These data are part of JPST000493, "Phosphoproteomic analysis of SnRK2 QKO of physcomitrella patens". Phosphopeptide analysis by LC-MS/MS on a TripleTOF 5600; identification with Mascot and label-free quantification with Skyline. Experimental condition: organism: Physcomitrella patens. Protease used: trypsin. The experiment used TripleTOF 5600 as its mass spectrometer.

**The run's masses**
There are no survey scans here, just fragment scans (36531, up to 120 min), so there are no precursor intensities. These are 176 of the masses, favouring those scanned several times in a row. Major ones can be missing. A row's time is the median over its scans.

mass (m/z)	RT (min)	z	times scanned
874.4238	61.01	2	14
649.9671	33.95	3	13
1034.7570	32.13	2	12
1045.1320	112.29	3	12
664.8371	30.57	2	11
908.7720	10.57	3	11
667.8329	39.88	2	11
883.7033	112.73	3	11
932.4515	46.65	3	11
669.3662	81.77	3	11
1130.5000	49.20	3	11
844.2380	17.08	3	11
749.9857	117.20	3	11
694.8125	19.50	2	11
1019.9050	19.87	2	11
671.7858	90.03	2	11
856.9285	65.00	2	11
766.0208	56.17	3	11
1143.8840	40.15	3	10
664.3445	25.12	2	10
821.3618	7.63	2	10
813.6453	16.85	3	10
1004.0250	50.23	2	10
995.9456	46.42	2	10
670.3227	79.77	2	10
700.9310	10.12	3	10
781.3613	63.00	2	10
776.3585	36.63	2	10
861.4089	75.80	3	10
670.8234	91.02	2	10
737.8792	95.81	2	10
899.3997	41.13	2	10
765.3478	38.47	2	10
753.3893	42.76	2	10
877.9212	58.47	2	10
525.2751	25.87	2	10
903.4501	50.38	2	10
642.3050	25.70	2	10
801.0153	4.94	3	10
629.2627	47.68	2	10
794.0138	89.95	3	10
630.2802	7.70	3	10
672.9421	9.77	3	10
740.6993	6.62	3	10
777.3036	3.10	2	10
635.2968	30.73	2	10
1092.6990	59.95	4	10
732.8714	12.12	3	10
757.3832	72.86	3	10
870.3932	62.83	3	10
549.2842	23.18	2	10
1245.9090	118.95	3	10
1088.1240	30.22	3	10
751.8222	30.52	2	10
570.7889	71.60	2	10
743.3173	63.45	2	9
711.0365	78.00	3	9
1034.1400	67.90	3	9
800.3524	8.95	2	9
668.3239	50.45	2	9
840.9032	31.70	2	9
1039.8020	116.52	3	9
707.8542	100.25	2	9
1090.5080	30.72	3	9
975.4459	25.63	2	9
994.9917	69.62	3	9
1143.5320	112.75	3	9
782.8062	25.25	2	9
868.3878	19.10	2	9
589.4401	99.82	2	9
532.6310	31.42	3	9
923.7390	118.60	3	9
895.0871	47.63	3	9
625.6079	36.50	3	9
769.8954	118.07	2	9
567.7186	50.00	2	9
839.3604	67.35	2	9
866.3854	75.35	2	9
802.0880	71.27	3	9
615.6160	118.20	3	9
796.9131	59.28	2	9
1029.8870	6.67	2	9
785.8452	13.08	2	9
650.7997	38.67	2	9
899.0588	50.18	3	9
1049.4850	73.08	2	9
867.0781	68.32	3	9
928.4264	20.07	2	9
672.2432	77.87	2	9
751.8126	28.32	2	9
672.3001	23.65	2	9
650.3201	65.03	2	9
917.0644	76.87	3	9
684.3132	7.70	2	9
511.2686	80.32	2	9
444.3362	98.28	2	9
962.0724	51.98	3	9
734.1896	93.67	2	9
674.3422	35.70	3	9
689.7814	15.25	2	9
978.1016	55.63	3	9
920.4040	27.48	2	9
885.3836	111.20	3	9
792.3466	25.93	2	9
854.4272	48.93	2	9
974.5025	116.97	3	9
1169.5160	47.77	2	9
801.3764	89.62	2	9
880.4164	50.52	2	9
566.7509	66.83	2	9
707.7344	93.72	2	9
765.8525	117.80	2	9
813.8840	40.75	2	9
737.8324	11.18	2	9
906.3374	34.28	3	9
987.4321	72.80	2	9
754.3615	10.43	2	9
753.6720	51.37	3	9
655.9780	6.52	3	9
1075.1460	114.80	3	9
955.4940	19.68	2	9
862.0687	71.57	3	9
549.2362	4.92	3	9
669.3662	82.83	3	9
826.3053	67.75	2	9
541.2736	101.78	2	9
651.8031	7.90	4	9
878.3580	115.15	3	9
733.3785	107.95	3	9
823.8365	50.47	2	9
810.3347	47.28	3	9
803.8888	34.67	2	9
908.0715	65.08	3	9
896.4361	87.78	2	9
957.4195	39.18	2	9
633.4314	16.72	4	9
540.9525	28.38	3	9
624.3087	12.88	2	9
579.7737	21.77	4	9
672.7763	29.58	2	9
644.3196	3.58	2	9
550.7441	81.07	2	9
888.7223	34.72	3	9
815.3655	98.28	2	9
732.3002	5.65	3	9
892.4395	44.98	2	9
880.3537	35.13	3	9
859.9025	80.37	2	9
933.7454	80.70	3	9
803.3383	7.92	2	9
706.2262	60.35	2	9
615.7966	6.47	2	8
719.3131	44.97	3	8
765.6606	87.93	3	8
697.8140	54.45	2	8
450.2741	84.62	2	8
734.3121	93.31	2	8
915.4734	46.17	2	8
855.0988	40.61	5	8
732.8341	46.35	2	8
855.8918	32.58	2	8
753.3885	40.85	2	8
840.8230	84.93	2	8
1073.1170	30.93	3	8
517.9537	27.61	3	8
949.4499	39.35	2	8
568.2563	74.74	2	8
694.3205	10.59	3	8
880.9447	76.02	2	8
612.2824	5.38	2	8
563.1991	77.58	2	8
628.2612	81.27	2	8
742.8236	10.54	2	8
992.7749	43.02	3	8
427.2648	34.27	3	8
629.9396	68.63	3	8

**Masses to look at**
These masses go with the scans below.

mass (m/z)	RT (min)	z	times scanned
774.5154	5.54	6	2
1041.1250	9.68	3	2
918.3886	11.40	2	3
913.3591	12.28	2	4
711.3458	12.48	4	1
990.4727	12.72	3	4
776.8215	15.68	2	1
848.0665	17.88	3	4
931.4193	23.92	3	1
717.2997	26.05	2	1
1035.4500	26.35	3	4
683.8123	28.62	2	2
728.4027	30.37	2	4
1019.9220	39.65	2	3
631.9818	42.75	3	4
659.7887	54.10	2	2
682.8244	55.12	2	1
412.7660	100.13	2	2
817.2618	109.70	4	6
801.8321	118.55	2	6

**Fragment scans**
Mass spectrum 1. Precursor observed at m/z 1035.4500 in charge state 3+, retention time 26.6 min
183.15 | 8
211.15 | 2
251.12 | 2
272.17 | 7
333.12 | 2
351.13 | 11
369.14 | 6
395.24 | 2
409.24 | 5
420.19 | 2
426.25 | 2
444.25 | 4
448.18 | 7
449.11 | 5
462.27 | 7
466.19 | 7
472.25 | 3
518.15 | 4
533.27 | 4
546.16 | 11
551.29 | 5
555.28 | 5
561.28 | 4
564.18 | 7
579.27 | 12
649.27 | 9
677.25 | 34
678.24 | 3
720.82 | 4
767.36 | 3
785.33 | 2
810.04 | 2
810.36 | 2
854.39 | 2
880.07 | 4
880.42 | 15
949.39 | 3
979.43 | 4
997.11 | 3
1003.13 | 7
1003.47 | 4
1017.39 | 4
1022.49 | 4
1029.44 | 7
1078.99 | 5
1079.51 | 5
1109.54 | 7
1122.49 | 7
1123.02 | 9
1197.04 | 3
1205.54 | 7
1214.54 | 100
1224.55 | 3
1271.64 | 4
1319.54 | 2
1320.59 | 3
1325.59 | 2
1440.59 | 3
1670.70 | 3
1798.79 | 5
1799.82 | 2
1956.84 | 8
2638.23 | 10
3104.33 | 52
Possible peptides:
1. [-17.0265]-QTSS[+79.9663]PLPSSSLGTQTEDTDSPASGETAHPR | 0.65
2. [-17.0265]-QT[+79.9663]SSPLPSSSLGTQTEDTDSPASGETAHPR | 0.20
3. [-17.0265]-QTS[+79.9663]SPLPSSSLGTQTEDTDSPASGETAHPR | 0.15
Annotation, assuming the first:
183.15 | 8 ?
211.15 | 2 ?
251.12 | 2 ?
272.17 | 7 y2
333.12 | 2 ?
351.13 | 11 ?
369.14 | 6 b4-98
395.24 | 2 ?
409.24 | 5 ?
420.19 | 2 ?
426.25 | 2 ?
444.25 | 4 ?
448.18 | 7 ?
449.11 | 5 b4-18
462.27 | 7 ?
466.19 | 7 b5-98
472.25 | 3 ?
518.15 | 4 ?
533.27 | 4 ?
546.16 | 11 b5-18
551.29 | 5 ?
555.28 | 5 y11^2
561.28 | 4 ?
564.18 | 7 b5
579.27 | 12 b6-98
649.27 | 9 ?
677.25 | 34 b6
678.24 | 3 ?
720.82 | 4 y14^2
767.36 | 3 ?
785.33 | 2 y15^2
810.04 | 2 ?
810.36 | 2 ?
854.39 | 2 ?
880.07 | 4 ?
880.42 | 15 ?
949.39 | 3 ?
979.43 | 4 ?
997.11 | 3 ?
1003.13 | 7 ?
1003.47 | 4 ?
1017.39 | 4 b10-18
1022.49 | 4 y10
1029.44 | 7 prec-18^3
1078.99 | 5 y21^2
1079.51 | 5 ?
1109.54 | 7 y11
1122.49 | 7 y22^2
1123.02 | 9 ?
1197.04 | 3 ?
1205.54 | 7 y24-18^2
1214.54 | 100 y24^2
1224.55 | 3 y12
1271.64 | 4 ?
1319.54 | 2 ?
1320.59 | 3 ?
1325.59 | 2 y13
1440.59 | 3 ?
1670.70 | 3 y16
1798.79 | 5 y17
1799.82 | 2 ?
1956.84 | 8 y19
2638.23 | 10 y26
3104.33 | 52 prec

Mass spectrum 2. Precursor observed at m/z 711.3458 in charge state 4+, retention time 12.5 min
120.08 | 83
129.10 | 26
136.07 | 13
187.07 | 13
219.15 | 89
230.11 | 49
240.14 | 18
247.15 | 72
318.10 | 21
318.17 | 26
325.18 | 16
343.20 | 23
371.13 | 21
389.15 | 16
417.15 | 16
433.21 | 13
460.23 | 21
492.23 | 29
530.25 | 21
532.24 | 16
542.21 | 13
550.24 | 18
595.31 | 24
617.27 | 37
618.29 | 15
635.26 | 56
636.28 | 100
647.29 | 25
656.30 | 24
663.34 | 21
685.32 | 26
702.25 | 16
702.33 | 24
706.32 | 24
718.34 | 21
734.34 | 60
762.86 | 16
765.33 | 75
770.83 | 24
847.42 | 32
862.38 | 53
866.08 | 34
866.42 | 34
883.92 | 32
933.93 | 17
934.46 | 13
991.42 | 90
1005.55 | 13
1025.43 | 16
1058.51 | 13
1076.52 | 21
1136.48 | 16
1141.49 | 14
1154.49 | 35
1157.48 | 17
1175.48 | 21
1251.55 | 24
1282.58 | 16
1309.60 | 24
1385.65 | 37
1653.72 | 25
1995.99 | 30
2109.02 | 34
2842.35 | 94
Possible peptides:
1. FVADSDVITQLLEEKYPEPC[+305.0682]LK | 0.85
2. anything else | 0.15
Annotation:
120.08 | 83 F immonium
129.10 | 26 y1-18
136.07 | 13 ?
187.07 | 13 int. AD
219.15 | 89 a2
230.11 | 49 int. TQ
240.14 | 18 ?
247.15 | 72 b2
318.10 | 21 ?
318.17 | 26 ?
325.18 | 16 ?
343.20 | 23 int. ITQ
371.13 | 21 ?
389.15 | 16 ?
417.15 | 16 ?
433.21 | 13 b4
460.23 | 21 ?
492.23 | 29 ?
530.25 | 21 ?
532.24 | 16 ?
542.21 | 13 ?
550.24 | 18 ?
595.31 | 24 ?
617.27 | 37 b6-18
618.29 | 15 ?
635.26 | 56 b6
636.28 | 100 ?
647.29 | 25 ?
656.30 | 24 ?
663.34 | 21 ?
685.32 | 26 ?
702.25 | 16 ?
702.33 | 24 ?
706.32 | 24 y9^2
718.34 | 21 ?
734.34 | 60 b7
762.86 | 16 ?
765.33 | 75 y4
770.83 | 24 y10^2
847.42 | 32 b8
862.38 | 53 ?
866.08 | 34 y20^3
866.42 | 34 ?
883.92 | 32 y12^2
933.93 | 17 ?
934.46 | 13 ?
991.42 | 90 y6
1005.55 | 13 ?
1025.43 | 16 ?
1058.51 | 13 b10-18
1076.52 | 21 b10
1136.48 | 16 y7-18
1141.49 | 14 ?
1154.49 | 35 y7
1157.48 | 17 ?
1175.48 | 21 ?
1251.55 | 24 ?
1282.58 | 16 y8
1309.60 | 24 ?
1385.65 | 37 ?
1653.72 | 25 y11
1995.99 | 30 ?
2109.02 | 34 y15
2842.35 | 94 prec

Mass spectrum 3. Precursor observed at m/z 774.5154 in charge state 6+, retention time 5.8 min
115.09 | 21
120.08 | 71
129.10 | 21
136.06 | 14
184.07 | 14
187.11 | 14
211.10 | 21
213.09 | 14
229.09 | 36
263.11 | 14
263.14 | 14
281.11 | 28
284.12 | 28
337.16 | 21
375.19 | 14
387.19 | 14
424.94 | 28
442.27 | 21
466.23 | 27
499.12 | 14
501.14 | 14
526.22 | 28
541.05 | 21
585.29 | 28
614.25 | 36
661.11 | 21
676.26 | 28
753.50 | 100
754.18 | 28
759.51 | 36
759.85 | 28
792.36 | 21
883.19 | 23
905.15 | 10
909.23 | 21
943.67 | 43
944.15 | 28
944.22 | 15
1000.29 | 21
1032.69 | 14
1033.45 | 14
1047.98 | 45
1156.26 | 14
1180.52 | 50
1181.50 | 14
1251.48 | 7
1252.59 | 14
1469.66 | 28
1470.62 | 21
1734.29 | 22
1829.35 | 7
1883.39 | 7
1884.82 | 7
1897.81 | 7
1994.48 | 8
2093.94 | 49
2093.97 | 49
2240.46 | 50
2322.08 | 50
Possible peptides: no peptide assigned

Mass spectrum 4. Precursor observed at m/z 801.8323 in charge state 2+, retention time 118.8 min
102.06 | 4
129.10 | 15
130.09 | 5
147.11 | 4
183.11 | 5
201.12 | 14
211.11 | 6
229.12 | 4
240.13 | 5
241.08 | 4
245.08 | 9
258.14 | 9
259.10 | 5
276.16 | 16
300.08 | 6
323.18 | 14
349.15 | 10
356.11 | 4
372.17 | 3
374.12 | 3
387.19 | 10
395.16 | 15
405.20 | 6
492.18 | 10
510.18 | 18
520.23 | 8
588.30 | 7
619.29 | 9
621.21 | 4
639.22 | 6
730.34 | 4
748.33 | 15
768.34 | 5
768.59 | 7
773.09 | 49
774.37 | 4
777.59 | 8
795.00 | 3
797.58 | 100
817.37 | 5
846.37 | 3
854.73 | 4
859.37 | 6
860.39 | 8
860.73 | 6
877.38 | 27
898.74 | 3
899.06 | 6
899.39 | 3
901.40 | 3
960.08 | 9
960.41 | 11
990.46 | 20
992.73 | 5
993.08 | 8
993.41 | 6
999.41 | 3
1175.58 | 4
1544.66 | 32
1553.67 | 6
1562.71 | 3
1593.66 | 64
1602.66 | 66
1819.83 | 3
Possible peptides:
1. EKEKDGAAS[+79.9663]SDEEK | 0.35
2. EKEKDGAASS[+79.9663]DEEK | 0.35
3. anything else | 0.30
Annotation, assuming the first:
102.06 | 4 a1
129.10 | 15 y1-18
130.09 | 5 y1-17
147.11 | 4 y1
183.11 | 5 ?
201.12 | 14 ?
211.11 | 6 ?
229.12 | 4 ?
240.13 | 5 b2-18
241.08 | 4 ?
245.08 | 9 ?
258.14 | 9 b2
259.10 | 5 ?
276.16 | 16 y2
300.08 | 6 ?
323.18 | 14 ?
349.15 | 10 ?
356.11 | 4 ?
372.17 | 3 ?
374.12 | 3 ?
387.19 | 10 b3
395.16 | 15 ?
405.20 | 6 y3
492.18 | 10 ?
510.18 | 18 ?
520.23 | 8 y4
588.30 | 7 ?
619.29 | 9 ?
621.21 | 4 ?
639.22 | 6 ?
730.34 | 4 ?
748.33 | 15 ?
768.34 | 5 ?
768.59 | 7 ?
773.09 | 49 ?
774.37 | 4 ?
777.59 | 8 ?
795.00 | 3 ?
797.58 | 100 ?
817.37 | 5 ?
846.37 | 3 ?
854.73 | 4 ?
859.37 | 6 ?
860.39 | 8 ?
860.73 | 6 ?
877.38 | 27 ?
898.74 | 3 ?
899.06 | 6 ?
899.39 | 3 ?
901.40 | 3 ?
960.08 | 9 ?
960.41 | 11 ?
990.46 | 20 ?
992.73 | 5 ?
993.08 | 8 ?
993.41 | 6 ?
999.41 | 3 ?
1175.58 | 4 ?
1544.66 | 32 ?
1553.67 | 6 ?
1562.71 | 3 ?
1593.66 | 64 ?
1602.66 | 66 prec
1819.83 | 3 ?

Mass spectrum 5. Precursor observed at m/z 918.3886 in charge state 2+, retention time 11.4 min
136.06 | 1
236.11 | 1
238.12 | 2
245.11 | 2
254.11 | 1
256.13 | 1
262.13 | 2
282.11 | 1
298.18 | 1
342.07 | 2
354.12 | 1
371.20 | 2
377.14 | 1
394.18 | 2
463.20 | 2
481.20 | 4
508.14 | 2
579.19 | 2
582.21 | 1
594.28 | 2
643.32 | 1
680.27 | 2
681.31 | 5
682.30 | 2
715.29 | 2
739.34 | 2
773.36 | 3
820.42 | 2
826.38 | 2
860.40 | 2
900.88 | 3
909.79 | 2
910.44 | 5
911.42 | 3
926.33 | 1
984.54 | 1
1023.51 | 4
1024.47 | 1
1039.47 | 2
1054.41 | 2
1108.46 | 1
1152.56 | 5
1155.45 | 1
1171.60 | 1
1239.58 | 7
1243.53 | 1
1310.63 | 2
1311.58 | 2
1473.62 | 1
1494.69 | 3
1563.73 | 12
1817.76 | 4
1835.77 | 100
Possible peptides:
1. SSS[+79.9663]PSASELQTSANFDK | 0.80
2. S[+79.9663]SSPSASELQTSANFDK | 0.10
3. SS[+79.9663]SPSASELQTSANFDK | 0.05
Annotation, assuming the first:
136.06 | 1 ?
236.11 | 1 ?
238.12 | 2 ?
245.11 | 2 ?
254.11 | 1 ?
256.13 | 1 int. PSA
262.13 | 2 ?
282.11 | 1 ?
298.18 | 1 ?
342.07 | 2 b3
354.12 | 1 ?
371.20 | 2 ?
377.14 | 1 int. NFD
394.18 | 2 ?
463.20 | 2 ?
481.20 | 4 ?
508.14 | 2 b5-18
579.19 | 2 b6-18
582.21 | 1 ?
594.28 | 2 y5
643.32 | 1 ?
680.27 | 2 ?
681.31 | 5 y6
682.30 | 2 ?
715.29 | 2 b8-98
739.34 | 2 y14-17^2
773.36 | 3 ?
820.42 | 2 ?
826.38 | 2 ?
860.40 | 2 ?
900.88 | 3 ?
909.79 | 2 ?
910.44 | 5 y8
911.42 | 3 ?
926.33 | 1 b9
984.54 | 1 ?
1023.51 | 4 y9
1024.47 | 1 ?
1039.47 | 2 ?
1054.41 | 2 b10
1108.46 | 1 ?
1152.56 | 5 y10
1155.45 | 1 b11
1171.60 | 1 ?
1239.58 | 7 y11
1243.53 | 1 ?
1310.63 | 2 y12
1311.58 | 2 ?
1473.62 | 1 ?
1494.69 | 3 y14
1563.73 | 12 y15-98
1817.76 | 4 ?
1835.77 | 100 prec

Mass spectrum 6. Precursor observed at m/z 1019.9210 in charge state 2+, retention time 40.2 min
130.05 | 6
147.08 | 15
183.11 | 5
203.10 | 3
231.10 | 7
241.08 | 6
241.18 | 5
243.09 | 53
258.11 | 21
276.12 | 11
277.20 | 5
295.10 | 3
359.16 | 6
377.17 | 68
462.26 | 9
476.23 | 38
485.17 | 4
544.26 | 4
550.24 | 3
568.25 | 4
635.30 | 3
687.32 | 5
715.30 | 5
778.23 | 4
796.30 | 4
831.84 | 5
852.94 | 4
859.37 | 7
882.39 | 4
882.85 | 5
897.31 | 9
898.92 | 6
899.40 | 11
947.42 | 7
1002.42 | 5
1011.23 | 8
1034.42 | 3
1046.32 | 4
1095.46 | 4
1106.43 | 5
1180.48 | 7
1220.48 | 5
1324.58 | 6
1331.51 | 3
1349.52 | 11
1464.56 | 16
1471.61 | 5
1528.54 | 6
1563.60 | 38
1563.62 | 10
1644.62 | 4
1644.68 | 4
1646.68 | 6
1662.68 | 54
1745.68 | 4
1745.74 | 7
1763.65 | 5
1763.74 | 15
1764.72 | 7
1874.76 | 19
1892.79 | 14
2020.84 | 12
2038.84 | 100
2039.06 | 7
Possible peptides:
1. VFSSM[+15.9949]FGSSC[+57.0215]NEDVVTEQ | 0.99
Annotation:
130.05 | 6 y1-17
147.08 | 15 y1
183.11 | 5 ?
203.10 | 3 ?
231.10 | 7 ?
241.08 | 6 ?
241.18 | 5 ?
243.09 | 53 ?
258.11 | 21 y2-18
276.12 | 11 y2
277.20 | 5 ?
295.10 | 3 ?
359.16 | 6 y3-18
377.17 | 68 y3
462.26 | 9 ?
476.23 | 38 y4
485.17 | 4 ?
544.26 | 4 ?
550.24 | 3 b5-18
568.25 | 4 b5
635.30 | 3 ?
687.32 | 5 a6
715.30 | 5 b6
778.23 | 4 ?
796.30 | 4 ?
831.84 | 5 ?
852.94 | 4 ?
859.37 | 7 b8
882.39 | 4 ?
882.85 | 5 ?
897.31 | 9 ?
898.92 | 6 ?
899.40 | 11 ?
947.42 | 7 ?
1002.42 | 5 ?
1011.23 | 8 ?
1034.42 | 3 ?
1046.32 | 4 ?
1095.46 | 4 ?
1106.43 | 5 b10
1180.48 | 7 y10
1220.48 | 5 b11
1324.58 | 6 ?
1331.51 | 3 b12-18
1349.52 | 11 b12
1464.56 | 16 b13
1471.61 | 5 y13
1528.54 | 6 ?
1563.60 | 38 b14
1563.62 | 10 ?
1644.62 | 4 ?
1644.68 | 4 b15-18
1646.68 | 6 ?
1662.68 | 54 b15
1745.68 | 4 ?
1745.74 | 7 b16-18
1763.65 | 5 ?
1763.74 | 15 b16
1764.72 | 7 ?
1874.76 | 19 b17-18
1892.79 | 14 b17
2020.84 | 12 ?
2038.84 | 100 prec
2039.06 | 7 ?

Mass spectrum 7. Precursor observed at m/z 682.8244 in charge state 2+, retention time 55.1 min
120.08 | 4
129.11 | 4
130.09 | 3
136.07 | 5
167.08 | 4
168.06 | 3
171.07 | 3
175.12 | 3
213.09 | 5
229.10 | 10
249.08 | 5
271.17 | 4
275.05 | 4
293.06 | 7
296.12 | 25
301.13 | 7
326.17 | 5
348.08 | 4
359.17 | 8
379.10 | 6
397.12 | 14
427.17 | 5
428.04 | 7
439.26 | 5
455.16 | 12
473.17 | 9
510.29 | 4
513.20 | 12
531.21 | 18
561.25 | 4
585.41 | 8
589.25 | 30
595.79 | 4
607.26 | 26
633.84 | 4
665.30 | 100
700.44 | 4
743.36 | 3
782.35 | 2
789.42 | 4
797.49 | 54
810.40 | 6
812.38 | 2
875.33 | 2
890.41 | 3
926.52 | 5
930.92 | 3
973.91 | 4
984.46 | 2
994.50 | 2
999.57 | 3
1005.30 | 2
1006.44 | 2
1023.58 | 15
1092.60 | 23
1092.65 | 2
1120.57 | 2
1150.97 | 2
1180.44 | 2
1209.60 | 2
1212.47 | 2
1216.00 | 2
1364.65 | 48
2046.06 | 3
Possible peptides:
1. SSS[+79.9663]PEPDLIALR | 0.95
Annotation:
120.08 | 4 ?
129.11 | 4 ?
130.09 | 3 ?
136.07 | 5 ?
167.08 | 4 ?
168.06 | 3 ?
171.07 | 3 ?
175.12 | 3 ?
213.09 | 5 ?
229.10 | 10 ?
249.08 | 5 ?
271.17 | 4 y2-17
275.05 | 4 ?
293.06 | 7 ?
296.12 | 25 ?
301.13 | 7 ?
326.17 | 5 int. PDL
348.08 | 4 ?
359.17 | 8 ?
379.10 | 6 ?
397.12 | 14 ?
427.17 | 5 ?
428.04 | 7 ?
439.26 | 5 int. PDLI
455.16 | 12 ?
473.17 | 9 ?
510.29 | 4 int. PDLIA
513.20 | 12 ?
531.21 | 18 ?
561.25 | 4 ?
585.41 | 8 y5
589.25 | 30 ?
595.79 | 4 y10^2
607.26 | 26 ?
633.84 | 4 prec-98^2
665.30 | 100 ?
700.44 | 4 y6
743.36 | 3 ?
782.35 | 2 ?
789.42 | 4 ?
797.49 | 54 y7
810.40 | 6 ?
812.38 | 2 ?
875.33 | 2 ?
890.41 | 3 ?
926.52 | 5 ?
930.92 | 3 ?
973.91 | 4 ?
984.46 | 2 ?
994.50 | 2 ?
999.57 | 3 ?
1005.30 | 2 ?
1006.44 | 2 ?
1023.58 | 15 y9
1092.60 | 23 y10-98
1092.65 | 2 ?
1120.57 | 2 ?
1150.97 | 2 ?
1180.44 | 2 ?
1209.60 | 2 ?
1212.47 | 2 ?
1216.00 | 2 ?
1364.65 | 48 prec
2046.06 | 3 ?

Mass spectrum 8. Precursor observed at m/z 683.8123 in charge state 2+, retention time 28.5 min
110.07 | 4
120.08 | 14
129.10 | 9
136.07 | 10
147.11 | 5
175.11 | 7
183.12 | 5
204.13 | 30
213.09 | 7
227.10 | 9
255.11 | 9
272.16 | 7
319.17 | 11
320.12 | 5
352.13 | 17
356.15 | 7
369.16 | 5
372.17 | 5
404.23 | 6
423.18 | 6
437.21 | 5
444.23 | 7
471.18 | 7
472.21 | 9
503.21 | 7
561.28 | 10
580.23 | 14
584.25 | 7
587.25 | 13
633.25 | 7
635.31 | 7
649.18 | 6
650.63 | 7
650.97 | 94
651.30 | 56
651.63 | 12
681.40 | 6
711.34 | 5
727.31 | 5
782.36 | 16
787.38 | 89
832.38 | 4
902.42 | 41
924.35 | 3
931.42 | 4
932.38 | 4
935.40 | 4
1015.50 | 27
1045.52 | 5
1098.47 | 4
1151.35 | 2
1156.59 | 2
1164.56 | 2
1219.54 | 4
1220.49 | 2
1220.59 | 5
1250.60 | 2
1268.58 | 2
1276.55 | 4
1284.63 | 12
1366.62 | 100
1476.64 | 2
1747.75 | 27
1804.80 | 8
Possible peptides:
1. FGM[+15.9949]LDPEEIDGK | 0.99
Annotation:
110.07 | 4 ?
120.08 | 14 F immonium
129.10 | 9 ?
136.07 | 10 ?
147.11 | 5 y1
175.11 | 7 ?
183.12 | 5 ?
204.13 | 30 y2
213.09 | 7 ?
227.10 | 9 ?
255.11 | 9 ?
272.16 | 7 ?
319.17 | 11 ?
320.12 | 5 ?
352.13 | 17 b3
356.15 | 7 ?
369.16 | 5 ?
372.17 | 5 ?
404.23 | 6 ?
423.18 | 6 ?
437.21 | 5 ?
444.23 | 7 ?
471.18 | 7 int. DPEE
472.21 | 9 ?
503.21 | 7 ?
561.28 | 10 y5
580.23 | 14 ?
584.25 | 7 ?
587.25 | 13 ?
633.25 | 7 ?
635.31 | 7 ?
649.18 | 6 ?
650.63 | 7 ?
650.97 | 94 ?
651.30 | 56 ?
651.63 | 12 ?
681.40 | 6 ?
711.34 | 5 ?
727.31 | 5 ?
782.36 | 16 ?
787.38 | 89 y7
832.38 | 4 ?
902.42 | 41 y8
924.35 | 3 ?
931.42 | 4 ?
932.38 | 4 ?
935.40 | 4 b8
1015.50 | 27 y9
1045.52 | 5 ?
1098.47 | 4 ?
1151.35 | 2 ?
1156.59 | 2 ?
1164.56 | 2 ?
1219.54 | 4 y11
1220.49 | 2 b11
1220.59 | 5 ?
1250.60 | 2 ?
1268.58 | 2 ?
1276.55 | 4 ?
1284.63 | 12 ?
1366.62 | 100 prec
1476.64 | 2 ?
1747.75 | 27 ?
1804.80 | 8 ?

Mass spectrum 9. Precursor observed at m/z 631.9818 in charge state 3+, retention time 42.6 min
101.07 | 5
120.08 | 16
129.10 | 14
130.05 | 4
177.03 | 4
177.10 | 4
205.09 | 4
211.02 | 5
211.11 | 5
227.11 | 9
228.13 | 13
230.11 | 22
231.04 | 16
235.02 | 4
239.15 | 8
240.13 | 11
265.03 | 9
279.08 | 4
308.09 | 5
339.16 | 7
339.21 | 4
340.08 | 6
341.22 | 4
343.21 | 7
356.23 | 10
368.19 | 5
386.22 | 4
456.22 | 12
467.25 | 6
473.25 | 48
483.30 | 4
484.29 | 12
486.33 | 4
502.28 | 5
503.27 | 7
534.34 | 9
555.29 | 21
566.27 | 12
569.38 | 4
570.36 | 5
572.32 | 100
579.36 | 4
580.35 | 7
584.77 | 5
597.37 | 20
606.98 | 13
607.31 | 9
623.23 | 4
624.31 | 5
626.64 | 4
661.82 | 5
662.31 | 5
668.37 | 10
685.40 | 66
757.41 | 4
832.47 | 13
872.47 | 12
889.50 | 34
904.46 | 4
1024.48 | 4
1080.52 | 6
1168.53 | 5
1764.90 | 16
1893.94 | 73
Possible peptides:
1. KQVQIC[+305.0682]GFLVSRPN | 0.90
Annotation:
101.07 | 5 Q immonium
120.08 | 16 F immonium
129.10 | 14 ?
130.05 | 4 ?
177.03 | 4 ?
177.10 | 4 ?
205.09 | 4 ?
211.02 | 5 ?
211.11 | 5 ?
227.11 | 9 ?
228.13 | 13 int. QV
230.11 | 22 y2
231.04 | 16 ?
235.02 | 4 ?
239.15 | 8 b2-18
240.13 | 11 b2-17
265.03 | 9 ?
279.08 | 4 ?
308.09 | 5 ?
339.16 | 7 ?
339.21 | 4 ?
340.08 | 6 ?
341.22 | 4 ?
343.21 | 7 y6^2
356.23 | 10 b3
368.19 | 5 ?
386.22 | 4 y3
456.22 | 12 y4-17
467.25 | 6 ?
473.25 | 48 y4
483.30 | 4 ?
484.29 | 12 b4
486.33 | 4 ?
502.28 | 5 ?
503.27 | 7 ?
534.34 | 9 ?
555.29 | 21 y5-17
566.27 | 12 ?
569.38 | 4 ?
570.36 | 5 ?
572.32 | 100 y5
579.36 | 4 b5-18
580.35 | 7 b5-17
584.77 | 5 ?
597.37 | 20 b5
606.98 | 13 ?
607.31 | 9 ?
623.23 | 4 ?
624.31 | 5 ?
626.64 | 4 ?
661.82 | 5 b9^2
662.31 | 5 ?
668.37 | 10 y6-17
685.40 | 66 y6
757.41 | 4 ?
832.47 | 13 y7
872.47 | 12 y8-17
889.50 | 34 y8
904.46 | 4 ?
1024.48 | 4 ?
1080.52 | 6 ?
1168.53 | 5 ?
1764.90 | 16 ?
1893.94 | 73 prec

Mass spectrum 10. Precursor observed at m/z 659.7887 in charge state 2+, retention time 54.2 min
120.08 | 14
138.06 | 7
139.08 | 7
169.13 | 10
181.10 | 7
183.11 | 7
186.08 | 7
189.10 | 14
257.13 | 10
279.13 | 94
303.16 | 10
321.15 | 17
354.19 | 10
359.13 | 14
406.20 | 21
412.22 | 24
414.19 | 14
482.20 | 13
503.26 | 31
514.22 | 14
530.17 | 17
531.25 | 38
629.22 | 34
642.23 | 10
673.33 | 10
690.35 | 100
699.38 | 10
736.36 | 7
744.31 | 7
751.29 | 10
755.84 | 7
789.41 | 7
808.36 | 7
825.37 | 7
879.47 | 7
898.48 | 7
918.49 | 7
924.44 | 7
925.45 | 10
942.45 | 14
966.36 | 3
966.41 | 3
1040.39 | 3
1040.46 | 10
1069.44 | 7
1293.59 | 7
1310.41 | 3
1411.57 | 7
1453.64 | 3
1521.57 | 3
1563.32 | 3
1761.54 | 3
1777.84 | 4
Possible peptides:
1. S[+79.9663]FSQVPVTNPY | 0.15
2. SFS[+79.9663]QVPVTNPY | 0.10
3. anything else | 0.75
Annotation, assuming the first:
120.08 | 14 F immonium
138.06 | 7 ?
139.08 | 7 ?
169.13 | 10 ?
181.10 | 7 ?
183.11 | 7 ?
186.08 | 7 ?
189.10 | 14 ?
257.13 | 10 ?
279.13 | 94 y2
303.16 | 10 ?
321.15 | 17 ?
354.19 | 10 ?
359.13 | 14 ?
406.20 | 21 ?
412.22 | 24 int. SQVP
414.19 | 14 ?
482.20 | 13 ?
503.26 | 31 ?
514.22 | 14 ?
530.17 | 17 b4
531.25 | 38 b5-98
629.22 | 34 b5
642.23 | 10 ?
673.33 | 10 y6-17
690.35 | 100 y6
699.38 | 10 ?
736.36 | 7 ?
744.31 | 7 ?
751.29 | 10 ?
755.84 | 7 ?
789.41 | 7 y7
808.36 | 7 ?
825.37 | 7 b7
879.47 | 7 ?
898.48 | 7 ?
918.49 | 7 ?
924.44 | 7 ?
925.45 | 10 ?
942.45 | 14 b9-98
966.36 | 3 ?
966.41 | 3 ?
1040.39 | 3 ?
1040.46 | 10 b9
1069.44 | 7 ?
1293.59 | 7 ?
1310.41 | 3 ?
1411.57 | 7 ?
1453.64 | 3 ?
1521.57 | 3 ?
1563.32 | 3 ?
1761.54 | 3 ?
1777.84 | 4 ?

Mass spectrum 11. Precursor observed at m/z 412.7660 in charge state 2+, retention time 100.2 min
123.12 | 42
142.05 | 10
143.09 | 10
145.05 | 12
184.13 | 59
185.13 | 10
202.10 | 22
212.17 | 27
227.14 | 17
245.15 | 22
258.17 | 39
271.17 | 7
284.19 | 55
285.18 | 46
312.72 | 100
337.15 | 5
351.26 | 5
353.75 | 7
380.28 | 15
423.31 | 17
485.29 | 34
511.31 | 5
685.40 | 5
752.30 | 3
Possible peptides: no reliable match

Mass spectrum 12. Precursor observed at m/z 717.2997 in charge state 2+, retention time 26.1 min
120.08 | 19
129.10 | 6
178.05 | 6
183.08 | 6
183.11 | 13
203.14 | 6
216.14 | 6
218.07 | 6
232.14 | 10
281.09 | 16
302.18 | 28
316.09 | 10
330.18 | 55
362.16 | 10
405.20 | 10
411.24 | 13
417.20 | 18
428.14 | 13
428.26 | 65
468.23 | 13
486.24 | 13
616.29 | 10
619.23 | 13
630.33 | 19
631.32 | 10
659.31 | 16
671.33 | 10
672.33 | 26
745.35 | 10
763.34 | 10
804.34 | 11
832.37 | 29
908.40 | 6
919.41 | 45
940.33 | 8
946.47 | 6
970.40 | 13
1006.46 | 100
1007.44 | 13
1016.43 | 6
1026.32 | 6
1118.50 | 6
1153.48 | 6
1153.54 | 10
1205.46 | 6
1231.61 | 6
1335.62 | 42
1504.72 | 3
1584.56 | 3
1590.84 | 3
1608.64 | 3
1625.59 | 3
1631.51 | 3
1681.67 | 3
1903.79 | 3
Possible peptides:
1. S[+79.9663]LFSSSDSDPVGR | 0.99
Annotation:
120.08 | 19 F immonium
129.10 | 6 ?
178.05 | 6 ?
183.08 | 6 ?
183.11 | 13 b2-98
203.14 | 6 ?
216.14 | 6 ?
218.07 | 6 ?
232.14 | 10 y2
281.09 | 16 b2
302.18 | 28 ?
316.09 | 10 ?
330.18 | 55 b3-98
362.16 | 10 ?
405.20 | 10 ?
411.24 | 13 y4-17
417.20 | 18 ?
428.14 | 13 ?
428.26 | 65 y4
468.23 | 13 ?
486.24 | 13 ?
616.29 | 10 ?
619.23 | 13 ?
630.33 | 19 y6
631.32 | 10 ?
659.31 | 16 ?
671.33 | 10 ?
672.33 | 26 ?
745.35 | 10 y7
763.34 | 10 ?
804.34 | 11 ?
832.37 | 29 y8
908.40 | 6 ?
919.41 | 45 y9
940.33 | 8 ?
946.47 | 6 ?
970.40 | 13 ?
1006.46 | 100 y10
1007.44 | 13 ?
1016.43 | 6 ?
1026.32 | 6 ?
1118.50 | 6 ?
1153.48 | 6 ?
1153.54 | 10 ?
1205.46 | 6 ?
1231.61 | 6 ?
1335.62 | 42 ?
1504.72 | 3 ?
1584.56 | 3 ?
1590.84 | 3 ?
1608.64 | 3 ?
1625.59 | 3 ?
1631.51 | 3 ?
1681.67 | 3 ?
1903.79 | 3 ?

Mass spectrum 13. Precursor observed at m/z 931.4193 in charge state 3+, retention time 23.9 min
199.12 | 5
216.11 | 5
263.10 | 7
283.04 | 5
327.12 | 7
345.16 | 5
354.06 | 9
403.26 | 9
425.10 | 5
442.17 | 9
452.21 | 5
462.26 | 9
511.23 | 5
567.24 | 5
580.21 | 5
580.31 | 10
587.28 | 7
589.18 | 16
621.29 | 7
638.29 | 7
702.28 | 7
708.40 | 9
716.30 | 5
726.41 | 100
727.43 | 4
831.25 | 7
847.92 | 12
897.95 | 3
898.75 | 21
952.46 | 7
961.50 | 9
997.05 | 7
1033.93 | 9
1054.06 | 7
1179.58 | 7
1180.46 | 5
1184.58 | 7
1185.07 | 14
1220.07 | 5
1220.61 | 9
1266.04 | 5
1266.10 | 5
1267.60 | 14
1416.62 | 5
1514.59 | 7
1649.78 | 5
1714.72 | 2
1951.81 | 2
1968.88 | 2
Possible peptides:
1. S[+79.9663]DAADM[+15.9949]LAQVESNHTVVSDPPEQKK | 0.90
Annotation:
199.12 | 5 ?
216.11 | 5 ?
263.10 | 7 ?
283.04 | 5 ?
327.12 | 7 ?
345.16 | 5 ?
354.06 | 9 ?
403.26 | 9 y3
425.10 | 5 b4
442.17 | 9 ?
452.21 | 5 ?
462.26 | 9 ?
511.23 | 5 ?
567.24 | 5 ?
580.21 | 5 ?
580.31 | 10 ?
587.28 | 7 ?
589.18 | 16 ?
621.29 | 7 ?
638.29 | 7 ?
702.28 | 7 b7-98
708.40 | 9 y6-18
716.30 | 5 ?
726.41 | 100 y6
727.43 | 4 ?
831.25 | 7 ?
847.92 | 12 y15^2
897.95 | 3 ?
898.75 | 21 prec-98^3
952.46 | 7 ?
961.50 | 9 y17^2
997.05 | 7 ?
1033.93 | 9 b19^2
1054.06 | 7 ?
1179.58 | 7 ?
1180.46 | 5 ?
1184.58 | 7 y21^2
1185.07 | 14 ?
1220.07 | 5 ?
1220.61 | 9 ?
1266.04 | 5 ?
1266.10 | 5 ?
1267.60 | 14 ?
1416.62 | 5 ?
1514.59 | 7 ?
1649.78 | 5 ?
1714.72 | 2 ?
1951.81 | 2 b18
1968.88 | 2 b19-98

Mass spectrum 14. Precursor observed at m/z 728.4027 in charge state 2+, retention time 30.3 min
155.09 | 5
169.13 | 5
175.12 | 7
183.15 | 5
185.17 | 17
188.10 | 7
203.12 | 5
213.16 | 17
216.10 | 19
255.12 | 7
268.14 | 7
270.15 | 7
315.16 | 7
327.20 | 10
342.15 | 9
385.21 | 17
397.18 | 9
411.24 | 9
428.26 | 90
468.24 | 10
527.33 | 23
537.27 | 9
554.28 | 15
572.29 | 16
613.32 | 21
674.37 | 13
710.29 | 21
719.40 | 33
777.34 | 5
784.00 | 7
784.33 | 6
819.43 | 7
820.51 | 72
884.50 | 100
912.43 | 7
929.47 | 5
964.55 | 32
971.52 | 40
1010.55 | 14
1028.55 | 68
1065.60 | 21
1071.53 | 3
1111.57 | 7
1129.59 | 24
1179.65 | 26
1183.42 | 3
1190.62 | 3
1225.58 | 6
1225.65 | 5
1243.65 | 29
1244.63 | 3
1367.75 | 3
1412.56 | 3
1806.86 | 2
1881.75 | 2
Possible peptides:
1. VLNTGSPIM[+15.9949]VPVGR | 0.99
Annotation:
155.09 | 5 ?
169.13 | 5 ?
175.12 | 7 y1
183.15 | 5 ?
185.17 | 17 a2
188.10 | 7 int. NT-28
203.12 | 5 ?
213.16 | 17 b2
216.10 | 19 int. NT
255.12 | 7 ?
268.14 | 7 ?
270.15 | 7 ?
315.16 | 7 ?
327.20 | 10 b3
342.15 | 9 ?
385.21 | 17 ?
397.18 | 9 ?
411.24 | 9 y4-17
428.26 | 90 y4
468.24 | 10 b5-17
527.33 | 23 y5
537.27 | 9 ?
554.28 | 15 ?
572.29 | 16 ?
613.32 | 21 y12-18^2
674.37 | 13 y6
710.29 | 21 ?
719.40 | 33 prec-18^2
777.34 | 5 ?
784.00 | 7 ?
784.33 | 6 ?
819.43 | 7 ?
820.51 | 72 y8-64
884.50 | 100 y8
912.43 | 7 ?
929.47 | 5 b9
964.55 | 32 b10-64
971.52 | 40 y9
1010.55 | 14 b10-18
1028.55 | 68 b10
1065.60 | 21 y11-64
1071.53 | 3 ?
1111.57 | 7 ?
1129.59 | 24 y11
1179.65 | 26 y12-64
1183.42 | 3 ?
1190.62 | 3 ?
1225.58 | 6 ?
1225.65 | 5 y12-18
1243.65 | 29 y12
1244.63 | 3 ?
1367.75 | 3 ?
1412.56 | 3 ?
1806.86 | 2 ?
1881.75 | 2 ?

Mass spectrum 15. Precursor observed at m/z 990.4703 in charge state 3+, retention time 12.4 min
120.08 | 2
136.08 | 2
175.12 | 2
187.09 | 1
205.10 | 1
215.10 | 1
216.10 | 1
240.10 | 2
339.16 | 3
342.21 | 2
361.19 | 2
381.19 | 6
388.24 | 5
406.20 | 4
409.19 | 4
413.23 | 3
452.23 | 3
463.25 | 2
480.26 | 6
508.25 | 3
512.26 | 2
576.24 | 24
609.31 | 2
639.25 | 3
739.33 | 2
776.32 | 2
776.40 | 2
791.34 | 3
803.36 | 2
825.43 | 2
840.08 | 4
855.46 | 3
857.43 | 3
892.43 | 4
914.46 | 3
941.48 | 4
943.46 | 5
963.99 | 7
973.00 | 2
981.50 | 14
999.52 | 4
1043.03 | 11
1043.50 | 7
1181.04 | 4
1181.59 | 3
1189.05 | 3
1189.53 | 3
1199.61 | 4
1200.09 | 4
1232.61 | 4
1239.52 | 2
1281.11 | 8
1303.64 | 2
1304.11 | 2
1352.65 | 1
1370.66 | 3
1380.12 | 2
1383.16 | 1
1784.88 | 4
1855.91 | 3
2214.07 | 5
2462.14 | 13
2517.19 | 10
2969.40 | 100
Possible peptides:
1. GFGFVTM[+15.9949]ESAAAANAAIENLDGAELDGRR | 0.90
Annotation:
120.08 | 2 ?
136.08 | 2 ?
175.12 | 2 y1
187.09 | 1 ?
205.10 | 1 b2
215.10 | 1 ?
216.10 | 1 ?
240.10 | 2 ?
339.16 | 3 ?
342.21 | 2 ?
361.19 | 2 ?
381.19 | 6 a4
388.24 | 5 y3
406.20 | 4 ?
409.19 | 4 b4
413.23 | 3 ?
452.23 | 3 ?
463.25 | 2 ?
480.26 | 6 a5
508.25 | 3 b5
512.26 | 2 ?
576.24 | 24 ?
609.31 | 2 b6
639.25 | 3 ?
739.33 | 2 ?
776.32 | 2 ?
776.40 | 2 ?
791.34 | 3 ?
803.36 | 2 ?
825.43 | 2 ?
840.08 | 4 ?
855.46 | 3 y8-18
857.43 | 3 y16^2
892.43 | 4 ?
914.46 | 3 ?
941.48 | 4 ?
943.46 | 5 ?
963.99 | 7 y19^2
973.00 | 2 ?
981.50 | 14 ?
999.52 | 4 y20^2
1043.03 | 11 y21^2
1043.50 | 7 ?
1181.04 | 4 y23^2
1181.59 | 3 ?
1189.05 | 3 ?
1189.53 | 3 ?
1199.61 | 4 ?
1200.09 | 4 ?
1232.61 | 4 ?
1239.52 | 2 ?
1281.11 | 8 y25^2
1303.64 | 2 ?
1304.11 | 2 ?
1352.65 | 1 ?
1370.66 | 3 ?
1380.12 | 2 ?
1383.16 | 1 y27^2
1784.88 | 4 y17
1855.91 | 3 y18
2214.07 | 5 y22
2462.14 | 13 y24
2517.19 | 10 ?
2969.40 | 100 prec

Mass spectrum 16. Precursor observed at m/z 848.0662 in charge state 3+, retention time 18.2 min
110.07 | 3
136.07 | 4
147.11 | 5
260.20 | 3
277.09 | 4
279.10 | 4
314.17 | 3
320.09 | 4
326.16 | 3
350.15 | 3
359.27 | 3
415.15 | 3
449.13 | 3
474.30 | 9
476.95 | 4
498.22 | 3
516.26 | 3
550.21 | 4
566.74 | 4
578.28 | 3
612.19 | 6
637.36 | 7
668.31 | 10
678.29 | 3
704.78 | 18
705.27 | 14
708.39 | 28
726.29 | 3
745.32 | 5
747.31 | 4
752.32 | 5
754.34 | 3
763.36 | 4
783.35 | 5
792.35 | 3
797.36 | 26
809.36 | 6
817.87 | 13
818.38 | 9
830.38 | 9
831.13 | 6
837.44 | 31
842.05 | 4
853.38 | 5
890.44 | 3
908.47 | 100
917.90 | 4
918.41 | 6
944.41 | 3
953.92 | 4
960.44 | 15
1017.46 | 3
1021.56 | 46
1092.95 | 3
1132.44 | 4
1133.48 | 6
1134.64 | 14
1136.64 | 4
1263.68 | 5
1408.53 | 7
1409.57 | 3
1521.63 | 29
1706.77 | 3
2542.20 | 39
Possible peptides:
1. M[+15.9949]VHNGIEYGDM[+15.9949]ELIAEAYDVLK | 0.99
Annotation:
110.07 | 3 H immonium
136.07 | 4 Y immonium
147.11 | 5 y1
260.20 | 3 y2
277.09 | 4 int. M[+15.9949]E
279.10 | 4 int. YD
314.17 | 3 int. IAE
320.09 | 4 int. GDM[+15.9949]
326.16 | 3 b6-17^2
350.15 | 3 ?
359.27 | 3 ?
415.15 | 3 ?
449.13 | 3 ?
474.30 | 9 y4
476.95 | 4 ?
498.22 | 3 b4
516.26 | 3 ?
550.21 | 4 ?
566.74 | 4 b10^2
578.28 | 3 ?
612.19 | 6 ?
637.36 | 7 y5
668.31 | 10 b6
678.29 | 3 ?
704.78 | 18 b12^2
705.27 | 14 ?
708.39 | 28 y6
726.29 | 3 ?
745.32 | 5 ?
747.31 | 4 ?
752.32 | 5 b13-18^2
754.34 | 3 ?
763.36 | 4 ?
783.35 | 5 ?
792.35 | 3 ?
797.36 | 26 b7
809.36 | 6 b14-17^2
817.87 | 13 b14^2
818.38 | 9 ?
830.38 | 9 ?
831.13 | 6 ?
837.44 | 31 y7
842.05 | 4 prec-18^3
853.38 | 5 b15^2
890.44 | 3 ?
908.47 | 100 y8
917.90 | 4 b16^2
918.41 | 6 ?
944.41 | 3 b17-18^2
953.92 | 4 ?
960.44 | 15 b8
1017.46 | 3 b9
1021.56 | 46 y9
1092.95 | 3 ?
1132.44 | 4 ?
1133.48 | 6 b20-17^2
1134.64 | 14 y10
1136.64 | 4 ?
1263.68 | 5 y11
1408.53 | 7 b12
1409.57 | 3 ?
1521.63 | 29 b13
1706.77 | 3 ?
2542.20 | 39 prec

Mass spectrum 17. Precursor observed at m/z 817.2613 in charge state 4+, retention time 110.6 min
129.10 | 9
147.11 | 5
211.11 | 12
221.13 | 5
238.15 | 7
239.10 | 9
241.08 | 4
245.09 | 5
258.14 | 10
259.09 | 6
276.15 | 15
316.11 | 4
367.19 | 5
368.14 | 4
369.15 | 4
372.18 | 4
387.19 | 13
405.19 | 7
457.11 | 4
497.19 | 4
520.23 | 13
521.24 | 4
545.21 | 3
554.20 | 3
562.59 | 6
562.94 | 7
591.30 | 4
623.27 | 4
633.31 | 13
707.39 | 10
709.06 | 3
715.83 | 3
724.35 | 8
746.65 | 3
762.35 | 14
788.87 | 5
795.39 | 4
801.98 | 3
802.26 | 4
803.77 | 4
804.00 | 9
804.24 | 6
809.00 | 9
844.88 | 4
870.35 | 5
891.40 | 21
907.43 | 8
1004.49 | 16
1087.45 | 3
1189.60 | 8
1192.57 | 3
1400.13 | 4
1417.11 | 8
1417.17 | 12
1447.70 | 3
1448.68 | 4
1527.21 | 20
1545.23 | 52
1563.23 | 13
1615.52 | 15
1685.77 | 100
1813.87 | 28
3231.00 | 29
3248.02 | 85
Possible peptides: unknown

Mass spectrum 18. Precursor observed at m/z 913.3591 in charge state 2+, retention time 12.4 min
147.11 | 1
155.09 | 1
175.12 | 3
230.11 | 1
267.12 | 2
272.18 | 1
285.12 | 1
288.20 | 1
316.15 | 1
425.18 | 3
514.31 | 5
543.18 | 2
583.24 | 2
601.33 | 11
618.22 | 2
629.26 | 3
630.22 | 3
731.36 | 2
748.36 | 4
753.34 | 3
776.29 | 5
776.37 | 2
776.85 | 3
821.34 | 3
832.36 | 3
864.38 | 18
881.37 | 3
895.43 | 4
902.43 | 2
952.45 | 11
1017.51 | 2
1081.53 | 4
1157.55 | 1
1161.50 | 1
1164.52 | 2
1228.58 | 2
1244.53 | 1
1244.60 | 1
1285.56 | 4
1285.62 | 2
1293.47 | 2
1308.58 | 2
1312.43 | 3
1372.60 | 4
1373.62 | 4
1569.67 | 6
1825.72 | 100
Possible peptides:
1. SAS[+79.9663]QSGM[+15.9949]EGFM[+15.9949]SPELR | 0.70
2. S[+79.9663]ASQSGM[+15.9949]EGFM[+15.9949]SPELR | 0.20
3. SASQS[+79.9663]GM[+15.9949]EGFM[+15.9949]SPELR | 0.05
Annotation, assuming the first:
147.11 | 1 ?
155.09 | 1 ?
175.12 | 3 y1
230.11 | 1 ?
267.12 | 2 ?
272.18 | 1 ?
285.12 | 1 ?
288.20 | 1 y2
316.15 | 1 ?
425.18 | 3 ?
514.31 | 5 ?
543.18 | 2 ?
583.24 | 2 ?
601.33 | 11 y5
618.22 | 2 ?
629.26 | 3 ?
630.22 | 3 ?
731.36 | 2 ?
748.36 | 4 y6
753.34 | 3 ?
776.29 | 5 b8-98
776.37 | 2 ?
776.85 | 3 ?
821.34 | 3 ?
832.36 | 3 ?
864.38 | 18 prec-98^2
881.37 | 3 prec-64^2
895.43 | 4 y7
902.43 | 2 ?
952.45 | 11 y8
1017.51 | 2 ?
1081.53 | 4 ?
1157.55 | 1 ?
1161.50 | 1 ?
1164.52 | 2 ?
1228.58 | 2 ?
1244.53 | 1 ?
1244.60 | 1 ?
1285.56 | 4 y11
1285.62 | 2 ?
1293.47 | 2 ?
1308.58 | 2 ?
1312.43 | 3 b12
1372.60 | 4 y12
1373.62 | 4 ?
1569.67 | 6 y14-98
1825.72 | 100 prec

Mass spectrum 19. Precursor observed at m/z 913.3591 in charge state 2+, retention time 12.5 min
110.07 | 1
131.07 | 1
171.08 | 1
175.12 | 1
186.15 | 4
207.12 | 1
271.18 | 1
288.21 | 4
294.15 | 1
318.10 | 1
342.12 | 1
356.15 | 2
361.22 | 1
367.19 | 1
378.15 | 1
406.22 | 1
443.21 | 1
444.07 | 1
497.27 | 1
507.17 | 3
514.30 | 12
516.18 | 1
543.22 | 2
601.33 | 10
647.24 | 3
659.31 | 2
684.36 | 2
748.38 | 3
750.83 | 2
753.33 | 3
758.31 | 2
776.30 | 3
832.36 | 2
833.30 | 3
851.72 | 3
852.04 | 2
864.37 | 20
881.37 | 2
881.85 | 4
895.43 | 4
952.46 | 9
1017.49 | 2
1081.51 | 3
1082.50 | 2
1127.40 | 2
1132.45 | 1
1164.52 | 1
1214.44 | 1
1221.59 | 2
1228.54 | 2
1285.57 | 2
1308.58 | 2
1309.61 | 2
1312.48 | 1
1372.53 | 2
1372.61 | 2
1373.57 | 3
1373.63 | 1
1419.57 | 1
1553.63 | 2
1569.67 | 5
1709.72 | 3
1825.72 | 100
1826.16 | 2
Possible peptides:
1. SAS[+79.9663]QSGM[+15.9949]EGFM[+15.9949]SPELR | 0.65
2. S[+79.9663]ASQSGM[+15.9949]EGFM[+15.9949]SPELR | 0.30
Annotation, assuming the first:
110.07 | 1 ?
131.07 | 1 ?
171.08 | 1 ?
175.12 | 1 y1
186.15 | 4 ?
207.12 | 1 ?
271.18 | 1 y2-17
288.21 | 4 y2
294.15 | 1 ?
318.10 | 1 ?
342.12 | 1 ?
356.15 | 2 b4-98
361.22 | 1 ?
367.19 | 1 ?
378.15 | 1 ?
406.22 | 1 ?
443.21 | 1 ?
444.07 | 1 ?
497.27 | 1 y4-17
507.17 | 3 ?
514.30 | 12 y4
516.18 | 1 ?
543.22 | 2 ?
601.33 | 10 y5
647.24 | 3 b7-98
659.31 | 2 ?
684.36 | 2 ?
748.38 | 3 y6
750.83 | 2 y13^2
753.33 | 3 ?
758.31 | 2 ?
776.30 | 3 b8-98
832.36 | 2 ?
833.30 | 3 b9-98
851.72 | 3 ?
852.04 | 2 ?
864.37 | 20 prec-98^2
881.37 | 2 prec-64^2
881.85 | 4 ?
895.43 | 4 y7
952.46 | 9 y8
1017.49 | 2 ?
1081.51 | 3 y9
1082.50 | 2 ?
1127.40 | 2 b11-98
1132.45 | 1 ?
1164.52 | 1 ?
1214.44 | 1 b12-98
1221.59 | 2 ?
1228.54 | 2 y10
1285.57 | 2 y11
1308.58 | 2 ?
1309.61 | 2 ?
1312.48 | 1 ?
1372.53 | 2 ?
1372.61 | 2 y12
1373.57 | 3 ?
1373.63 | 1 ?
1419.57 | 1 ?
1553.63 | 2 b15-98
1569.67 | 5 y14-98
1709.72 | 3 ?
1825.72 | 100 prec
1826.16 | 2 ?

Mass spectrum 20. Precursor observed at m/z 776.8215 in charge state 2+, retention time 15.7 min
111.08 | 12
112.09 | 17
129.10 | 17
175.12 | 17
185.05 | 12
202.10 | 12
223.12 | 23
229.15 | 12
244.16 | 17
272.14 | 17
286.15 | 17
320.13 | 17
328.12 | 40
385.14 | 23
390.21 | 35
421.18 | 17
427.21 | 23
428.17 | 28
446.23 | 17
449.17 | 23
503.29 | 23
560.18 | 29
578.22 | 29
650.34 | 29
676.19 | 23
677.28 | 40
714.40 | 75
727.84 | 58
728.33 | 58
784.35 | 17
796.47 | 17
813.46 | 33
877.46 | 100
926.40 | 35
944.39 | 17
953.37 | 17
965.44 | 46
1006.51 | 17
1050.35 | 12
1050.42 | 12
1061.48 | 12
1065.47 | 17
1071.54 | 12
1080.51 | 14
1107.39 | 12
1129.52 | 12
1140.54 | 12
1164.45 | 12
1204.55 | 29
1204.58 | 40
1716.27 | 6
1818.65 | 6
Possible peptides:
1. SYS[+79.9663]EEVGAM[+15.9949]IQSR | 0.90
2. S[+79.9663]YSEEVGAM[+15.9949]IQSR | 0.10
Annotation, assuming the first:
111.08 | 12 ?
112.09 | 17 R-17 immonium
129.10 | 17 ?
175.12 | 17 ?
185.05 | 12 ?
202.10 | 12 ?
223.12 | 23 ?
229.15 | 12 ?
244.16 | 17 ?
272.14 | 17 ?
286.15 | 17 ?
320.13 | 17 ?
328.12 | 40 ?
385.14 | 23 ?
390.21 | 35 y3
421.18 | 17 ?
427.21 | 23 ?
428.17 | 28 ?
446.23 | 17 ?
449.17 | 23 b4-98
503.29 | 23 y4
560.18 | 29 ?
578.22 | 29 b5-98
650.34 | 29 y5
676.19 | 23 b5
677.28 | 40 b6-98
714.40 | 75 y7-64
727.84 | 58 prec-98^2
728.33 | 58 ?
784.35 | 17 ?
796.47 | 17 ?
813.46 | 33 y8-64
877.46 | 100 y8
926.40 | 35 ?
944.39 | 17 ?
953.37 | 17 ?
965.44 | 46 ?
1006.51 | 17 y9
1050.35 | 12 b9
1050.42 | 12 ?
1061.48 | 12 ?
1065.47 | 17 b10-98
1071.54 | 12 ?
1080.51 | 14 ?
1107.39 | 12 ?
1129.52 | 12 ?
1140.54 | 12 ?
1164.45 | 12 ?
1204.55 | 29 y11-98
1204.58 | 40 ?
1716.27 | 6 ?
1818.65 | 6 ?

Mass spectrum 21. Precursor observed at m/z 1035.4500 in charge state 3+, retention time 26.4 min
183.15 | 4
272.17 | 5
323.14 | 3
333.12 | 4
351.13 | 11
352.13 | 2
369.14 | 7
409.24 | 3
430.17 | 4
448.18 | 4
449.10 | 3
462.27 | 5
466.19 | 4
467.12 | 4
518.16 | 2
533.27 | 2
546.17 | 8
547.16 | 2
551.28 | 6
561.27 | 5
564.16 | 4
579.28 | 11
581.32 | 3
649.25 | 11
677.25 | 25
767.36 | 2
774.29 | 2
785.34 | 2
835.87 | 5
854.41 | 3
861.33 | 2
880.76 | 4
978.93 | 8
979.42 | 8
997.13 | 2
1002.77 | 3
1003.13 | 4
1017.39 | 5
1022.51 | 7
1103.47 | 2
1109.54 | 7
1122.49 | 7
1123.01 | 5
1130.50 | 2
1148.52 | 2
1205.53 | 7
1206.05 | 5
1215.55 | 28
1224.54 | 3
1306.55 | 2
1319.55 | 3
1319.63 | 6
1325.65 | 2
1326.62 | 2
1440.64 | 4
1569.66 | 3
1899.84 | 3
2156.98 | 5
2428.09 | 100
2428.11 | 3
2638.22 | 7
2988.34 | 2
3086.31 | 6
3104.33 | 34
Possible peptides:
1. [-17.0265]-QTSS[+79.9663]PLPSSSLGTQTEDTDSPASGETAHPR | 0.45
2. [-17.0265]-QT[+79.9663]SSPLPSSSLGTQTEDTDSPASGETAHPR | 0.40
3. [-17.0265]-QTS[+79.9663]SPLPSSSLGTQTEDTDSPASGETAHPR | 0.10
Annotation, assuming the first:
183.15 | 4 ?
272.17 | 5 y2
323.14 | 3 ?
333.12 | 4 ?
351.13 | 11 ?
352.13 | 2 ?
369.14 | 7 b4-98
409.24 | 3 y3
430.17 | 4 ?
448.18 | 4 ?
449.10 | 3 b4-18
462.27 | 5 ?
466.19 | 4 b5-98
467.12 | 4 b4
518.16 | 2 ?
533.27 | 2 ?
546.17 | 8 b5-18
547.16 | 2 ?
551.28 | 6 ?
561.27 | 5 ?
564.16 | 4 b5
579.28 | 11 b6-98
581.32 | 3 y5
649.25 | 11 ?
677.25 | 25 b6
767.36 | 2 y7
774.29 | 2 b7
785.34 | 2 y15^2
835.87 | 5 y16^2
854.41 | 3 y8
861.33 | 2 b8
880.76 | 4 ?
978.93 | 8 y19^2
979.42 | 8 ?
997.13 | 2 ?
1002.77 | 3 prec-98^3
1003.13 | 4 ?
1017.39 | 5 b10-18
1022.51 | 7 y10
1103.47 | 2 ?
1109.54 | 7 y11
1122.49 | 7 y22^2
1123.01 | 5 ?
1130.50 | 2 ?
1148.52 | 2 ?
1205.53 | 7 y24-18^2
1206.05 | 5 y24-17^2
1215.55 | 28 ?
1224.54 | 3 y12
1306.55 | 2 b13
1319.55 | 3 ?
1319.63 | 6 y26^2
1325.65 | 2 ?
1326.62 | 2 ?
1440.64 | 4 y14
1569.66 | 3 y15
1899.84 | 3 y18
2156.98 | 5 y21
2428.09 | 100 y24
2428.11 | 3 ?
2638.22 | 7 y26
2988.34 | 2 ?
3086.31 | 6 ?
3104.33 | 34 prec

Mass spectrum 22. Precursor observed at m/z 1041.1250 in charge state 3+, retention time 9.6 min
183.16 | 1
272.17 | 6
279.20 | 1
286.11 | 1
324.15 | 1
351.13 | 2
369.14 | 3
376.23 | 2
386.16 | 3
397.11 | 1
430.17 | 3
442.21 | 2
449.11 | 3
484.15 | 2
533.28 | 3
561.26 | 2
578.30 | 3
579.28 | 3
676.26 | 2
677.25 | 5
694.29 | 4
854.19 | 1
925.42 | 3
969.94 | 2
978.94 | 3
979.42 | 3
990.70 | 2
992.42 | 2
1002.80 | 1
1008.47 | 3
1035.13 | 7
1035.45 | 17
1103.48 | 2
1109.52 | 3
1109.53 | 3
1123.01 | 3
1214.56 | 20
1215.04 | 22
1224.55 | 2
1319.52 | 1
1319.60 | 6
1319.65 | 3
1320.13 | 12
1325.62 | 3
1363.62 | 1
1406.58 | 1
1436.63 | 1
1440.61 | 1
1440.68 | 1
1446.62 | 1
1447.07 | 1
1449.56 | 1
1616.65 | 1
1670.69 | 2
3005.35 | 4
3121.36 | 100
Possible peptides:
1. QTSS[+79.9663]PLPSSSLGTQTEDTDSPASGETAHPR | 0.50
2. QTS[+79.9663]SPLPSSSLGTQTEDTDSPASGETAHPR | 0.25
3. QT[+79.9663]SSPLPSSSLGTQTEDTDSPASGETAHPR | 0.15
Annotation, assuming the first:
183.16 | 1 ?
272.17 | 6 y2
279.20 | 1 ?
286.11 | 1 ?
324.15 | 1 ?
351.13 | 2 ?
369.14 | 3 ?
376.23 | 2 ?
386.16 | 3 b4-98
397.11 | 1 ?
430.17 | 3 ?
442.21 | 2 ?
449.11 | 3 ?
484.15 | 2 b4
533.28 | 3 ?
561.26 | 2 ?
578.30 | 3 ?
579.28 | 3 ?
676.26 | 2 b6-18
677.25 | 5 b6-17
694.29 | 4 b6
854.19 | 1 ?
925.42 | 3 ?
969.94 | 2 y19-18^2
978.94 | 3 y19^2
979.42 | 3 ?
990.70 | 2 ?
992.42 | 2 ?
1002.80 | 1 ?
1008.47 | 3 prec-98^3
1035.13 | 7 prec-18^3
1035.45 | 17 prec-17^3
1103.48 | 2 ?
1109.52 | 3 ?
1109.53 | 3 y11
1123.01 | 3 ?
1214.56 | 20 y24^2
1215.04 | 22 ?
1224.55 | 2 y12
1319.52 | 1 ?
1319.60 | 6 y26^2
1319.65 | 3 ?
1320.13 | 12 ?
1325.62 | 3 y13
1363.62 | 1 ?
1406.58 | 1 ?
1436.63 | 1 ?
1440.61 | 1 y14
1440.68 | 1 ?
1446.62 | 1 y28^2
1447.07 | 1 ?
1449.56 | 1 ?
1616.65 | 1 ?
1670.69 | 2 ?
3005.35 | 4 ?
3121.36 | 100 prec

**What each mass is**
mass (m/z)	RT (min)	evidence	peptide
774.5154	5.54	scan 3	unknown
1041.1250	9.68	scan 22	QTSS[+79.9663]PLPSSSLGTQTEDTDSPASGETAHPR (site uncertain)
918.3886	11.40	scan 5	SSS[+79.9663]PSASELQTSANFDK (site uncertain)
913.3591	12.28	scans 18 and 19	SAS[+79.9663]QSGM[+15.9949]EGFM[+15.9949]SPELR (site uncertain)
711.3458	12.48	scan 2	FVADSDVITQLLEEKYPEPC[+305.0682]LK
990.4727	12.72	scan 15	GFGFVTM[+15.9949]ESAAAANAAIENLDGAELDGRR
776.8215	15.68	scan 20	SYS[+79.9663]EEVGAM[+15.9949]IQSR (site uncertain)
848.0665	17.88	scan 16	M[+15.9949]VHNGIEYGDM[+15.9949]ELIAEAYDVLK
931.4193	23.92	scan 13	S[+79.9663]DAADM[+15.9949]LAQVESNHTVVSDPPEQKK
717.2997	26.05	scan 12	S[+79.9663]LFSSSDSDPVGR
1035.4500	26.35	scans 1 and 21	[-17.0265]-QTSS[+79.9663]PLPSSSLGTQTEDTDSPASGETAHPR (site uncertain)
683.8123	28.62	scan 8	FGM[+15.9949]LDPEEIDGK
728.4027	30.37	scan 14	VLNTGSPIM[+15.9949]VPVGR
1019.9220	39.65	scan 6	VFSSM[+15.9949]FGSSC[+57.0215]NEDVVTEQ
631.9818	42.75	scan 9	KQVQIC[+305.0682]GFLVSRPN
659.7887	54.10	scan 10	S[+79.9663]FSQVPVTNPY (only a guess)
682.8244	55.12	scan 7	SSS[+79.9663]PEPDLIALR
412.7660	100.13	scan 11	unknown
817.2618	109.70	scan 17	unknown
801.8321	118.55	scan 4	EKEKDGAAS[+79.9663]SDEEK (only a guess)